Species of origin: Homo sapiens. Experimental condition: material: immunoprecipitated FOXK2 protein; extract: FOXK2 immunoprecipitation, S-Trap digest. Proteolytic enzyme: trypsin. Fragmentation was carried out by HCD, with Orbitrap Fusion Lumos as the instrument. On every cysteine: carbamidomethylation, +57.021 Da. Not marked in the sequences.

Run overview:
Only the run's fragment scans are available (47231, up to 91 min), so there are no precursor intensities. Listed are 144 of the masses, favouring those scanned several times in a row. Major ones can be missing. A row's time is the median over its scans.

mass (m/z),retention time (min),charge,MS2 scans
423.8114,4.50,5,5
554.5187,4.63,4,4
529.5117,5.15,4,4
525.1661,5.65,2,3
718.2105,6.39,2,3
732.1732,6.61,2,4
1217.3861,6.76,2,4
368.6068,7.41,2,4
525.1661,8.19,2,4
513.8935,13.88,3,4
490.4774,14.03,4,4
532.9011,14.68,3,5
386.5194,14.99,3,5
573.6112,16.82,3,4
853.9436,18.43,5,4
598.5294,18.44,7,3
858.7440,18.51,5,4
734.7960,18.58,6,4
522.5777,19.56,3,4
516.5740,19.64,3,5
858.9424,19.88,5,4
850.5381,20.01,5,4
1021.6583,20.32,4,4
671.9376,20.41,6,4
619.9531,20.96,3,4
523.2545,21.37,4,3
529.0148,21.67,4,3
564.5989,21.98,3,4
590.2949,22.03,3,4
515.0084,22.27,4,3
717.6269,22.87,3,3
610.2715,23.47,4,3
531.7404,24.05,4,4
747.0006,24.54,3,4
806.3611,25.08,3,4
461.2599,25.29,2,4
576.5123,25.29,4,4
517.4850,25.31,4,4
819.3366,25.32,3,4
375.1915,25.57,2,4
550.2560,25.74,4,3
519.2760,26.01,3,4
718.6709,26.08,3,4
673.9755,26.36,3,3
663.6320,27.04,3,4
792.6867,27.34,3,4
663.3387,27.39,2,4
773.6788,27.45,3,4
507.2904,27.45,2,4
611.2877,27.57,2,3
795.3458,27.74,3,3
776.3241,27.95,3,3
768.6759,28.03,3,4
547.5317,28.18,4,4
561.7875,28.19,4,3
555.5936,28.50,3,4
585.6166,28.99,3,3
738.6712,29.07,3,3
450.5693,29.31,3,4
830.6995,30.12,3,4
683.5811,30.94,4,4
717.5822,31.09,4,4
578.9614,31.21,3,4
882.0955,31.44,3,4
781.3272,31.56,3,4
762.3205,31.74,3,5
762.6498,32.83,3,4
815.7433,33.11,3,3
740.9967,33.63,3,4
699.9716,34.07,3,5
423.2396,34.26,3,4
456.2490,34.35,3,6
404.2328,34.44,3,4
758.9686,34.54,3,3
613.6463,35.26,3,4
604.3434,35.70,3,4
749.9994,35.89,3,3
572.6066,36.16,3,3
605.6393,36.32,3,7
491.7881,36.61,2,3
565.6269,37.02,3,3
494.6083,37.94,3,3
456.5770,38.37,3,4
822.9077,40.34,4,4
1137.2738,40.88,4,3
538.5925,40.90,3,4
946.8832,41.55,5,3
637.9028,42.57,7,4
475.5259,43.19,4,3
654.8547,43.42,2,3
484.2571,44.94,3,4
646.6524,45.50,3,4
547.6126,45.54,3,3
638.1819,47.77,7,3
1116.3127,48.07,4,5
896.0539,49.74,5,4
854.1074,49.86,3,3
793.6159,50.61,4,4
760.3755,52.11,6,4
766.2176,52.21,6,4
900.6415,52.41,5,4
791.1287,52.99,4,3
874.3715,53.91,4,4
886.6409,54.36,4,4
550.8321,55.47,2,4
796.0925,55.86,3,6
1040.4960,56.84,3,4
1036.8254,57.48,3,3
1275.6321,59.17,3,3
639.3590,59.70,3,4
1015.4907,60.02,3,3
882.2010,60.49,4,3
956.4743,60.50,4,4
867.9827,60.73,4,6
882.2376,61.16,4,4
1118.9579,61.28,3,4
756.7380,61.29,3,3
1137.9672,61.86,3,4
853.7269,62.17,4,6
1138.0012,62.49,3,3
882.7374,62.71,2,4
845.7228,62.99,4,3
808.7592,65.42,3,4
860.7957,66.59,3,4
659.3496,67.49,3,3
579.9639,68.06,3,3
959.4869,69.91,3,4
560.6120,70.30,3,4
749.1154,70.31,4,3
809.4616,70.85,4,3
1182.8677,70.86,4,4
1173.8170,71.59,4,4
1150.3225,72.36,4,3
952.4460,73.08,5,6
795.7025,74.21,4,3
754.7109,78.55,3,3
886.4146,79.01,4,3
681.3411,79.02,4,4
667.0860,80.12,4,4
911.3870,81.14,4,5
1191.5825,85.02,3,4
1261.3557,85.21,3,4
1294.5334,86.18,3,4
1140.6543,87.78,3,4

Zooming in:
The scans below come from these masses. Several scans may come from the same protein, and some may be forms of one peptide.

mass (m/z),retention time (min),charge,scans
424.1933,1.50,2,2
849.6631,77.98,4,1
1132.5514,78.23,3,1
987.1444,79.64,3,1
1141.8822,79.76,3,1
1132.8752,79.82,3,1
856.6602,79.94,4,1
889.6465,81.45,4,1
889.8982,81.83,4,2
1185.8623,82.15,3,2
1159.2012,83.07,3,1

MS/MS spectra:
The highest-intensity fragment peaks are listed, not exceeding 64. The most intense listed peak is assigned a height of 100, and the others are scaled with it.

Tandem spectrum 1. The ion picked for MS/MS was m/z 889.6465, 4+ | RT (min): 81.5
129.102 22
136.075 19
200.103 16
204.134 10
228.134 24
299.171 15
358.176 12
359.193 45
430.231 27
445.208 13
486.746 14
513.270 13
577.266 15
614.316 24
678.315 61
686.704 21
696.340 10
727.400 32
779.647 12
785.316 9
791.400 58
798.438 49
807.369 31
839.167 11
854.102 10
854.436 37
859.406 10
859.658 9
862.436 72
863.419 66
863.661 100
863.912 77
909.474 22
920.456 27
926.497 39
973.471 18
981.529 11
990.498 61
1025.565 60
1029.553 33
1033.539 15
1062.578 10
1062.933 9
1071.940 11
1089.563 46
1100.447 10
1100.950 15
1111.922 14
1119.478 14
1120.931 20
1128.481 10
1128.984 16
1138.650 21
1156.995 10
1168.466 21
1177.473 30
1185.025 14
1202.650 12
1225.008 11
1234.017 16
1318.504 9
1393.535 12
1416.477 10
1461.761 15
Putative peptide: EAS[Phospho]GGDS[Phospho]PKDDSKPPYSYAQLIVQAITM[Oxidation]APDK
Estimated probability: 35%
Other contenders: EASGGDS[Phospho]PKDDS[Phospho]KPPYSYAQLIVQAITM[Oxidation]APDK, 10%; EASGGDS[Phospho]PKDDSKPPYS[Phospho]YAQLIVQAITM[Oxidation]APDK, 10%; none of these, 45%
The doubt is over which residue is modified.
From: Forkhead box protein K2 (FOXK2, Q01167), if the peptide is right
Peak assignments, assuming the first: y1-H2O+ at 129.10, imm. Y at 136.08, int VQA at 299.17, int PPY at 358.18, y3+ at 359.19, y4+ at 430.23, int PPYS at 445.21, y9-H2O++ at 486.75, y5-CH4SO+ at 513.27, y5+ at 577.27, y6-CH4SO+ at 614.32, y6+ at 678.32, y7-CH4SO+ at 727.40, b21+++ at 785.32, y7+ at 791.40, y8-CH4SO+ at 798.44, y8+ at 862.44, y9-CH4SO+ at 926.50, y9-NH3+ at 973.47, y9+ at 990.50, y10-CH4SO+ at 1025.57, b20-H3PO4++ at 1071.94, y10+ at 1089.56, b20-H2O++ at 1111.92, b20++ at 1120.93, b21-H3PO4++ at 1128.48, b21-H3PO4++ isotope at 1128.98, y11-CH4SO+ at 1138.65, b21-H2O++ at 1168.47, b21++ at 1177.47, b22-H3PO4++ at 1185.03, y11+ at 1202.65, b22-H2O++ at 1225.01, b22++ at 1234.02, b13-H2O+ at 1416.48

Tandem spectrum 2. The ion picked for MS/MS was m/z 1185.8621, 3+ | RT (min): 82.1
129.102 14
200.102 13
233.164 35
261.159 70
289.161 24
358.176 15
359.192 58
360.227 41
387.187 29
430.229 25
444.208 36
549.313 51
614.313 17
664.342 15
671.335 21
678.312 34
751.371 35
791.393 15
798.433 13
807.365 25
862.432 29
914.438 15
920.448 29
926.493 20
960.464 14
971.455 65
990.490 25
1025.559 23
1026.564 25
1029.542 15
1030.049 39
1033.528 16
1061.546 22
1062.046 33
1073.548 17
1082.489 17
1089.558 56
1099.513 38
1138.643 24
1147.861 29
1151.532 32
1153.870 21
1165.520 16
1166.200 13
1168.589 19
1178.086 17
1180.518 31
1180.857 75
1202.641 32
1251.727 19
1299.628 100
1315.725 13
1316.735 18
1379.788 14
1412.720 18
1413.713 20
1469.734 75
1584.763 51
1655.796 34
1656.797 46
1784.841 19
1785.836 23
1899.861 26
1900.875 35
Putative peptide: EAS[Phospho]GGDS[Phospho]PKDDSKPPYSYAQLIVQAITM[Oxidation]APDK
Estimated probability: 45%
Other contenders: EASGGDS[Phospho]PKDDS[Phospho]KPPYSYAQLIVQAITM[Oxidation]APDK, 20%; EAS[Phospho]GGDSPKDDS[Phospho]KPPYSYAQLIVQAITM[Oxidation]APDK, 5%; none of these, 30%
The doubt is over which residue is modified.
From: Forkhead box protein K2 (FOXK2, Q01167), if the peptide is right
Peak assignments, assuming the first: y1-H2O+ at 129.10, y3+ at 359.19, y4+ at 430.23, y6-CH4SO+ at 614.31, y6+ at 678.31, y7+ at 791.39, y8-CH4SO+ at 798.43, y8+ at 862.43, y9-CH4SO+ at 926.49, y9+ at 990.49, y10-CH4SO+ at 1025.56, y10-CH4SO+ isotope at 1026.56, y19-CH4SO++ at 1029.54, y19++ at 1061.55, y19++ isotope at 1062.05, y10+ at 1089.56, y11-CH4SO+ at 1138.64, y11+ at 1202.64, y12-CH4SO+ at 1251.73, y12+ at 1315.73, y12+ isotope at 1316.74, y13-CH4SO+ at 1379.79

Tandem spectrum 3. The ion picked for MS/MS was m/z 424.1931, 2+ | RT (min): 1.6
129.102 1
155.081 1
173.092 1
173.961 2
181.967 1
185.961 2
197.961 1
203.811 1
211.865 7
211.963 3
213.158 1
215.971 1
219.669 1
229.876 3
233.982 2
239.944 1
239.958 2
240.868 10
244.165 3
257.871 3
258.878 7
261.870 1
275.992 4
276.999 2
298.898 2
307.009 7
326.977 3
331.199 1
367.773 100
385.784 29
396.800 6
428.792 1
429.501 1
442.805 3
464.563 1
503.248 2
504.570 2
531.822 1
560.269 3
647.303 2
Putative peptide: EASGGDSPK
Estimated probability: 90%
From: Forkhead box protein K2 (FOXK2, Q01167)
Peak assignments: y1-H2O+ at 129.10, a2+ at 173.09, y2+ at 244.17, y3+ at 331.20, y5+ at 503.25, y6+ at 560.27, y7+ at 647.30

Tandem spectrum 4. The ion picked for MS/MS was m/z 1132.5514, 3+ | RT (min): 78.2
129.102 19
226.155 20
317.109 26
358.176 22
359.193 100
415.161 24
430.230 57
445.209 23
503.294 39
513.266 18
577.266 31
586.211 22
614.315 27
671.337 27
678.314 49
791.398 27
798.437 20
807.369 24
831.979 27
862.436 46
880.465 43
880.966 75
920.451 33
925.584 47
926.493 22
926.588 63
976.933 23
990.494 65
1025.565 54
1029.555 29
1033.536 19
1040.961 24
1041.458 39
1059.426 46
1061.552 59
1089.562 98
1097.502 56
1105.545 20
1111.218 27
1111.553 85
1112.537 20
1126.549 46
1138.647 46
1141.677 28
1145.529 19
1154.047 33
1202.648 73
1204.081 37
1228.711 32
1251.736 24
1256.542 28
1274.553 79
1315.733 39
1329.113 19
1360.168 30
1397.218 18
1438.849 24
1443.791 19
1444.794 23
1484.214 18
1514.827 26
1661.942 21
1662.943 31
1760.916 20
Putative peptide: EASGGDSPKDDSKPPYSYAQLIVQAITM[Oxidation]APDK
Estimated probability: 90%
From: Forkhead box protein K2 (FOXK2, Q01167)
Peak assignments: y1-H2O+ at 129.10, int PK at 226.16, int SGGD at 317.11, int PPY at 358.18, y3+ at 359.19, y4+ at 430.23, int PPYS at 445.21, y5-CH4SO+ at 513.27, y5+ at 577.27, b7-H2O+ at 586.21, y6-CH4SO+ at 614.32, int PKDDSK at 671.34, y6+ at 678.31, y7+ at 791.40, y8-CH4SO+ at 798.44, y8+ at 862.44, y9-CH4SO+ at 926.49, b19++ at 976.93, y9+ at 990.49, y10-CH4SO+ at 1025.57, y19-CH4SO++ at 1029.56, b20++ at 1040.96, b20++ isotope at 1041.46, b11+ at 1059.43, y19++ at 1061.55, y10+ at 1089.56, b21++ at 1097.50, prec-CH4SO+++ at 1111.22, prec-CH4SO+++ isotope at 1111.55, prec-H2O+++ at 1126.55, y11-CH4SO+ at 1138.65, b22-NH3++ at 1145.53, b22++ at 1154.05, y11+ at 1202.65, y12-CH4SO+ at 1251.74, b13-H2O+ at 1256.54, b13+ at 1274.55, y12+ at 1315.73, y13+ at 1443.79, y13+ isotope at 1444.79, y14+ at 1514.83

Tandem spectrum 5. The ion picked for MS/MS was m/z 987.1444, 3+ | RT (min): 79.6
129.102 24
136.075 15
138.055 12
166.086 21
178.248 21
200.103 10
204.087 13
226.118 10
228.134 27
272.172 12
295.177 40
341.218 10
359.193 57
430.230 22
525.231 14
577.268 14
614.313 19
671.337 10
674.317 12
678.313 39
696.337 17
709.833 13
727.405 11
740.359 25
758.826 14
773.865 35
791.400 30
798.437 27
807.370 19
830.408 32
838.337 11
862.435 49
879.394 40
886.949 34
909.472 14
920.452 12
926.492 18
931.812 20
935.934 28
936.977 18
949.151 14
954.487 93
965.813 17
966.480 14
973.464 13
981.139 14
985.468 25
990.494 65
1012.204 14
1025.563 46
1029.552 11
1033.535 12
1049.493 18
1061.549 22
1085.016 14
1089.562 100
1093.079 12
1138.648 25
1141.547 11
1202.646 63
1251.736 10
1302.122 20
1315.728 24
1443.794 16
Against scan 4, this peptide measures about 436.22 Da lighter. Shared peaks include that scan's y7+, y8+, y9+, y10+, y11+, y12+, y13+ and y19++. Moved by the same mass, divided by the ion's charge: scan 4's b13+ to 838.34 (b7+ here), b19++ to 758.83 (b13++ here), b21++ to 879.39 (b15++ here), b22++ to 935.93 (b16++ here).
Putative peptide: S[Phospho]PKDDSKPPYSYAQLIVQAITM[Oxidation]APDK
Estimated probability: 98%
From: Forkhead box protein K2 (FOXK2, Q01167)
Peak assignments: y1-H2O+ at 129.10, imm. Y at 136.08, int AQ at 200.10, int VQ at 228.13, b3-H3PO4+ at 295.18, int IVQ at 341.22, y3+ at 359.19, y4+ at 430.23, b5-H3PO4+ at 525.23, y5+ at 577.27, y6-CH4SO+ at 614.31, int PKDDSK at 671.34, b12-H3PO4++ at 674.32, y6+ at 678.31, b13-H3PO4++ at 709.83, b7-H3PO4+ at 740.36, b13++ at 758.83, b14-H3PO4++ at 773.87, y7+ at 791.40, y8-CH4SO+ at 798.44, b15-H3PO4++ at 830.41, b7+ at 838.34, y8+ at 862.44, b15++ at 879.39, b16-H3PO4++ at 886.95, y9-CH4SO+ at 926.49, b16++ at 935.93, prec-H3PO4+++ at 954.49, prec-CH4SO+++ at 965.81, y9-NH3+ at 973.46, prec-H2O+++ at 981.14, b17++ at 985.47, y9+ at 990.49, y10-CH4SO+ at 1025.56, y19-CH4SO++ at 1029.55, b18++ at 1049.49, y19++ at 1061.55, b19++ at 1085.02, y10+ at 1089.56, y11-CH4SO+ at 1138.65, b20++ at 1141.55, y11+ at 1202.65, y12-CH4SO+ at 1251.74, y12+ at 1315.73, y13+ at 1443.79

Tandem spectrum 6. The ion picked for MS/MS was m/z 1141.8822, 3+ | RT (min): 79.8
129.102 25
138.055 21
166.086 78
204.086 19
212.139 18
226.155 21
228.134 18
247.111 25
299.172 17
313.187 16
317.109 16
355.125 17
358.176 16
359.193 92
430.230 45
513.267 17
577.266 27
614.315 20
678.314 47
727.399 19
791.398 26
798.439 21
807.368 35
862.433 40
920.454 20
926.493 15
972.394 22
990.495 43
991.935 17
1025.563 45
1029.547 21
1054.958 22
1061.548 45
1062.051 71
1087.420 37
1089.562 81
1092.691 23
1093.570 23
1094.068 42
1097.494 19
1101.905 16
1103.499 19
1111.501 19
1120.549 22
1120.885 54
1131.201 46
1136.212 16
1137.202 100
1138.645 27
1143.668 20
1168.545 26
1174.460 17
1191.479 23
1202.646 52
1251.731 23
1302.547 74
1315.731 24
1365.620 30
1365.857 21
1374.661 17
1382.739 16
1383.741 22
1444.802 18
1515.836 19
Putative peptide: unassigned

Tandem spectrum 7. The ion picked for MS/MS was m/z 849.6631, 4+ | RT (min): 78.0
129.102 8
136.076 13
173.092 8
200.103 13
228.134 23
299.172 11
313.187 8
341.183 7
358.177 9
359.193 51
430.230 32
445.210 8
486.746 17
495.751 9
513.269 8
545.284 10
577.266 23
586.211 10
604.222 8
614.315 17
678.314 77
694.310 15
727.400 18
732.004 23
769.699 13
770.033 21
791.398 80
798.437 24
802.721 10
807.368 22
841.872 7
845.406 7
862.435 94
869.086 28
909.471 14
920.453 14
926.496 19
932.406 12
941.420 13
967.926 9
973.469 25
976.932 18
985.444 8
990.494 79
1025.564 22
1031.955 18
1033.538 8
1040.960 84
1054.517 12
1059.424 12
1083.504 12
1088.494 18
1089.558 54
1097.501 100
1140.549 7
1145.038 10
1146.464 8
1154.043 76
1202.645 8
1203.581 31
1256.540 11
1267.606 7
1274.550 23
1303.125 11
Same neutral mass as scan 4, in a different charge state and at about the same time. Shared peaks include scan 4's y4+, y5+, y6+, y7+, y8+, y9+, y10+ and y11+.
Putative peptide: EASGGDSPKDDSKPPYSYAQLIVQAITM[Oxidation]APDK
Estimated probability: 99%
From: Forkhead box protein K2 (FOXK2, Q01167)
Peak assignments: y1-H2O+ at 129.10, imm. Y at 136.08, a2+ at 173.09, int AQ at 200.10, int VQ at 228.13, int VQA at 299.17, int SPK at 313.19, y3-H2O+ at 341.18, int PPY at 358.18, y3+ at 359.19, y4+ at 430.23, int PPYS at 445.21, y9-H2O++ at 486.75, y9++ at 495.75, y5-CH4SO+ at 513.27, y10++ at 545.28, y5+ at 577.27, b7-H2O+ at 586.21, b7+ at 604.22, y6-CH4SO+ at 614.32, y6+ at 678.31, b20+++ at 694.31, y7-CH4SO+ at 727.40, b21+++ at 732.00, b22+++ at 769.70, b22+++ isotope at 770.03, y7+ at 791.40, y8-CH4SO+ at 798.44, b23+++ at 802.72, b24+++ at 845.41, y8+ at 862.44, b25+++ at 869.09, y9-CH4SO+ at 926.50, b18-H2O++ at 932.41, b18++ at 941.42, b19-H2O++ at 967.93, y9-NH3+ at 973.47, b19++ at 976.93, y9+ at 990.49, y10-CH4SO+ at 1025.56, b20-H2O++ at 1031.96, b20++ at 1040.96, b11+ at 1059.42, b21-H2O++ at 1088.49, y10+ at 1089.56, b21++ at 1097.50, b22-H2O++ at 1145.04, b12+ at 1146.46, b22++ at 1154.04, y11+ at 1202.65, b23++ at 1203.58, b13-H2O+ at 1256.54, b24++ at 1267.61, b13+ at 1274.55, b25++ at 1303.13

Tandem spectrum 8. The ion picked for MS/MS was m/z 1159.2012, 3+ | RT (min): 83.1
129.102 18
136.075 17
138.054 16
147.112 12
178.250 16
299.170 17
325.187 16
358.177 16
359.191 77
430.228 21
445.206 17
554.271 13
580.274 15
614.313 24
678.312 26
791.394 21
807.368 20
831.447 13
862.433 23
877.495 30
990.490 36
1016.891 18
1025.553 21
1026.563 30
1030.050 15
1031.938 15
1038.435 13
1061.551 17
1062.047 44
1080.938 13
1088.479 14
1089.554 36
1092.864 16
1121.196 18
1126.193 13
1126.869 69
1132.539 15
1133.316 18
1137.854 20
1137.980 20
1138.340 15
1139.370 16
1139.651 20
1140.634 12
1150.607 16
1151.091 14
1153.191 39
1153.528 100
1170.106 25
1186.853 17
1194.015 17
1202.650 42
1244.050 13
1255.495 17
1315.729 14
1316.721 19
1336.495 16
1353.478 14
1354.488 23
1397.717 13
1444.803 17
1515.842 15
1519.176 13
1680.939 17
Compared with scan 4, the neutral mass is about 79.95 Da heavier. Recurring here: that scan's y6+, y7+, y8+, y9+, y10+, y11+, y12+ and y19++. Shifted by that mass, divided by the ion's charge: scan 4's b11+ to 1139.37, b20++ to 1080.94, b22++ to 1194.02.
Putative peptide: EASGGDS[Phospho]PKDDSKPPYSYAQLIVQAITM[Oxidation]APDK
Estimated probability: 65%
Other contenders: EAS[Phospho]GGDSPKDDSKPPYSYAQLIVQAITM[Oxidation]APDK, 20%; none of these, 15%
The doubt is over which residue is modified.
From: Forkhead box protein K2 (FOXK2, Q01167)
Peak assignments, assuming the first: y1-H2O+ at 129.10, imm. Y at 136.08, y1+ at 147.11, int VQA at 299.17, int PPY at 358.18, y3+ at 359.19, y4+ at 430.23, int PPYS at 445.21, y6-CH4SO+ at 614.31, y6+ at 678.31, y7+ at 791.39, y8+ at 862.43, y9+ at 990.49, y10-CH4SO+ at 1025.55, b20-H3PO4++ at 1031.94, y19++ at 1061.55, b20++ at 1080.94, b21-H3PO4++ at 1088.48, y10+ at 1089.55, b11+ at 1139.37, prec-H2O+++ at 1153.19, prec-NH3+++ at 1153.53, b22++ at 1194.02, y11+ at 1202.65, y12+ at 1315.73, y12+ isotope at 1316.72, b13-H2O+ at 1336.50

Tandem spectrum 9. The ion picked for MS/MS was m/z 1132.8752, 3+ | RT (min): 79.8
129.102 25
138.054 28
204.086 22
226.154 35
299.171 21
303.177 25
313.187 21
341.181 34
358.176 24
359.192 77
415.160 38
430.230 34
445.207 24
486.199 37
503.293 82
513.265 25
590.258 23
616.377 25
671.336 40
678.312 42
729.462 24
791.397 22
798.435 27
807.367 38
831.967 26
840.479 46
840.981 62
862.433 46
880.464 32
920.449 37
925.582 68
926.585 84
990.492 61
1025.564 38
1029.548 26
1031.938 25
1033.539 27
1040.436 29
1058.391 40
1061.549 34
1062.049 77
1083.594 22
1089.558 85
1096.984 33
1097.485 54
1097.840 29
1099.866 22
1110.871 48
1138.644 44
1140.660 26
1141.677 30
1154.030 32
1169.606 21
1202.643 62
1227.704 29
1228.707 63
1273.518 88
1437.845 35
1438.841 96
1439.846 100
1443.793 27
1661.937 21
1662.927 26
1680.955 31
Putative peptide: EASGGDSPKDDSKPPYSYAQLIVQAITM[Oxidation]APDK as its M+1 isotope
Estimated probability: 40%
Other contenders: EASGGDSPKDDSKPPYSYAQ[Deamidated]LIVQAITM[Oxidation]APDK, 10%; none of these, 50%
A deamidated peptide is hard to tell from a heavier isotope of the unmodified one.
From: Forkhead box protein K2 (FOXK2, Q01167), if the peptide is right
Peak assignments, assuming the first: y1-H2O+ at 129.10, int VQA at 299.17, int SPK at 313.19, y3-H2O+ at 341.18, int PPY at 358.18, y3+ at 359.19, y4+ at 430.23, int PPYS at 445.21, y5-CH4SO+ at 513.27, int PKDDSK at 671.34, y6+ at 678.31, y7+ at 791.40, y8-CH4SO+ at 798.44, y8+ at 862.43, y9+ at 990.49, y10-CH4SO+ at 1025.56, y19-CH4SO++ at 1029.55, y19++ at 1061.55, y19++ isotope at 1062.05, y10+ at 1089.56, y11-CH4SO+ at 1138.64, y11+ at 1202.64, y13+ at 1443.79

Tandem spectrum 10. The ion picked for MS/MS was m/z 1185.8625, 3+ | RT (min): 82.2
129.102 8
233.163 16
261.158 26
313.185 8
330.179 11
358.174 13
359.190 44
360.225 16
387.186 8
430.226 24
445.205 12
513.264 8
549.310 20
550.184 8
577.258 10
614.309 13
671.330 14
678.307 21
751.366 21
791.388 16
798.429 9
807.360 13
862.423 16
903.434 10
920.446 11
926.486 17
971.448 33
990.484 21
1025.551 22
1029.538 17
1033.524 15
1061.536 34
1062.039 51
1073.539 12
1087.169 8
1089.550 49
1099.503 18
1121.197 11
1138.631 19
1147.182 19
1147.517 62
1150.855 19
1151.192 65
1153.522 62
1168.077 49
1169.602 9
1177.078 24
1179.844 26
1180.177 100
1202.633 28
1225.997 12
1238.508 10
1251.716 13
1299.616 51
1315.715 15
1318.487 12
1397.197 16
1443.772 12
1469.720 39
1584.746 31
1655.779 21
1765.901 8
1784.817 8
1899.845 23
Putative peptide: EAS[Phospho]GGDS[Phospho]PKDDSKPPYSYAQLIVQAITM[Oxidation]APDK
Estimated probability: 45%
Other contenders: EASGGDS[Phospho]PKDDS[Phospho]KPPYSYAQLIVQAITM[Oxidation]APDK, 15%; EAS[Phospho]GGDSPKDDS[Phospho]KPPYSYAQLIVQAITM[Oxidation]APDK, 5%; none of these, 35%
The doubt is over which residue is modified.
From: Forkhead box protein K2 (FOXK2, Q01167), if the peptide is right
Peak assignments, assuming the first: y1-H2O+ at 129.10, int SKP at 313.19, int PPY at 358.17, y3+ at 359.19, y4+ at 430.23, int PPYS at 445.21, y5-CH4SO+ at 513.26, y5+ at 577.26, y6-CH4SO+ at 614.31, int PKDDSK at 671.33, y6+ at 678.31, y7+ at 791.39, y8-CH4SO+ at 798.43, y8+ at 862.42, y9-CH4SO+ at 926.49, y9+ at 990.48, y10-CH4SO+ at 1025.55, y19-CH4SO++ at 1029.54, y19++ at 1061.54, y19++ isotope at 1062.04, y10+ at 1089.55, y11-CH4SO+ at 1138.63, prec-H2O+++ at 1179.84, prec-NH3+++ at 1180.18, y11+ at 1202.63, y12-CH4SO+ at 1251.72, y12+ at 1315.72, y13+ at 1443.77

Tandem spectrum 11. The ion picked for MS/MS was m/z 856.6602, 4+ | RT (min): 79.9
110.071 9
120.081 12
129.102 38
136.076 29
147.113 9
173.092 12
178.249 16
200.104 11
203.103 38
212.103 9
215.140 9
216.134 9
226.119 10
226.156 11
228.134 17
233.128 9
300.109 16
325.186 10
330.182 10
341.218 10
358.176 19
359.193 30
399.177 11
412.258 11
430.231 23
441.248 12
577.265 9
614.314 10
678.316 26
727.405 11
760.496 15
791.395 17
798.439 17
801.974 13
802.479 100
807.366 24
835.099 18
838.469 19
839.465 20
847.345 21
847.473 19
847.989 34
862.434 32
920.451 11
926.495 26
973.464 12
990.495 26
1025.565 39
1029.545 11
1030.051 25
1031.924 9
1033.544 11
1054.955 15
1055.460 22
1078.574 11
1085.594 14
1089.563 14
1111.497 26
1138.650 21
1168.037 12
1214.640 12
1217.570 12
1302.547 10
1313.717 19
Putative peptide: unknown

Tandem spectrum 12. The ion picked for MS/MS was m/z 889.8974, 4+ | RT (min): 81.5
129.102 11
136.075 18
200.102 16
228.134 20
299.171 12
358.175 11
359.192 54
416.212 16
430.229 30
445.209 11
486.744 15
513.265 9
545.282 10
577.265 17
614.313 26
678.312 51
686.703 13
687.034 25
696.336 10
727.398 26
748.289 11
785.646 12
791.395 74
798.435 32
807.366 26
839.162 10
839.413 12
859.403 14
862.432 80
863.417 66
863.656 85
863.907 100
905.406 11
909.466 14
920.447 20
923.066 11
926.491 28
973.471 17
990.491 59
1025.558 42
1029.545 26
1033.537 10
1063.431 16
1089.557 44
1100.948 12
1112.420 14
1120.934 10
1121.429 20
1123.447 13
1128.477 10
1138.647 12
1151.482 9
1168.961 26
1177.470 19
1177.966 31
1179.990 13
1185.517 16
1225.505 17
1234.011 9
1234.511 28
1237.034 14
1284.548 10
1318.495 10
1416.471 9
Putative peptide: EAS[Phospho]GGDS[Phospho]PKDDSKPPYSYAQLIVQAITM[Oxidation]APDK as its M+1 isotope
Estimated probability: 40%
Other contenders: EASGGDS[Phospho]PKDDS[Phospho]KPPYSYAQLIVQAITM[Oxidation]APDK as its M+1 isotope, 15%; EASGGDS[Phospho]PKDDSKPPYS[Phospho]YAQLIVQAITM[Oxidation]APDK as its M+1 isotope, 10%; EAS[Phospho]GGDSPKDDS[Phospho]KPPYSYAQLIVQAITM[Oxidation]APDK as its M+1 isotope, 5%; none of these, 30%
The doubt is over which residue is modified.
From: Forkhead box protein K2 (FOXK2, Q01167), if the peptide is right
Peak assignments, assuming the first: y1-H2O+ at 129.10, imm. Y at 136.08, int VQA at 299.17, int PPY at 358.18, y3+ at 359.19, y4+ at 430.23, int PPYS at 445.21, y9-H2O++ at 486.74, y5-CH4SO+ at 513.27, y10++ at 545.28, y5+ at 577.27, y6-CH4SO+ at 614.31, y6+ at 678.31, y7-CH4SO+ at 727.40, y7+ at 791.40, y8-CH4SO+ at 798.44, y8+ at 862.43, y9-CH4SO+ at 926.49, y9-NH3+ at 973.47, y9+ at 990.49, y10-CH4SO+ at 1025.56, y10+ at 1089.56, b20-NH3++ at 1112.42, b20++ at 1120.93, b20++ isotope at 1121.43, b21-H3PO4++ at 1128.48, y11-CH4SO+ at 1138.65, b21-NH3++ at 1168.96, b21++ at 1177.47, b21++ isotope at 1177.97, b22-NH3++ at 1225.51, b22++ at 1234.01, b22++ isotope at 1234.51, b13-H2O+ at 1416.47

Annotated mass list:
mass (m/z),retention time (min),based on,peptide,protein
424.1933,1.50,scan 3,EASGGDSPK,FOXK2
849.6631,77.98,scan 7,EASGGDSPKDDSKPPYSYAQLIVQAITM[Oxidation]APDK,FOXK2
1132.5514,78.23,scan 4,EASGGDSPKDDSKPPYSYAQLIVQAITM[Oxidation]APDK,FOXK2
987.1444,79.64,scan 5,S[Phospho]PKDDSKPPYSYAQLIVQAITM[Oxidation]APDK,FOXK2
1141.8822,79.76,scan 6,unknown,-
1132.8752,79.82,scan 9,EASGGDSPKDDSKPPYSYAQLIVQAITM[Oxidation]APDK as its M+1 isotope (only a guess),"FOXK2, if the peptide is right"
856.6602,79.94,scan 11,unknown,-
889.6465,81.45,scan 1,EAS[Phospho]GGDS[Phospho]PKDDSKPPYSYAQLIVQAITM[Oxidation]APDK (only a guess),"FOXK2, if the peptide is right"
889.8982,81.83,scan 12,EAS[Phospho]GGDS[Phospho]PKDDSKPPYSYAQLIVQAITM[Oxidation]APDK as its M+1 isotope (only a guess),"FOXK2, if the peptide is right"
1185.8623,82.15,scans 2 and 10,EAS[Phospho]GGDS[Phospho]PKDDSKPPYSYAQLIVQAITM[Oxidation]APDK (only a guess),"FOXK2, if the peptide is right"
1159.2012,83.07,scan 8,EASGGDS[Phospho]PKDDSKPPYSYAQLIVQAITM[Oxidation]APDK (site uncertain),FOXK2

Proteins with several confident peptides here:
- Scans 3, 4, 5, 7 and 8: 3 peptides of Forkhead box protein K2 (FOXK2, Q01167). These scans cover residues 246-277 of its 660 residues. Scans 1, 2, 9, 10 and 12 may belong here too.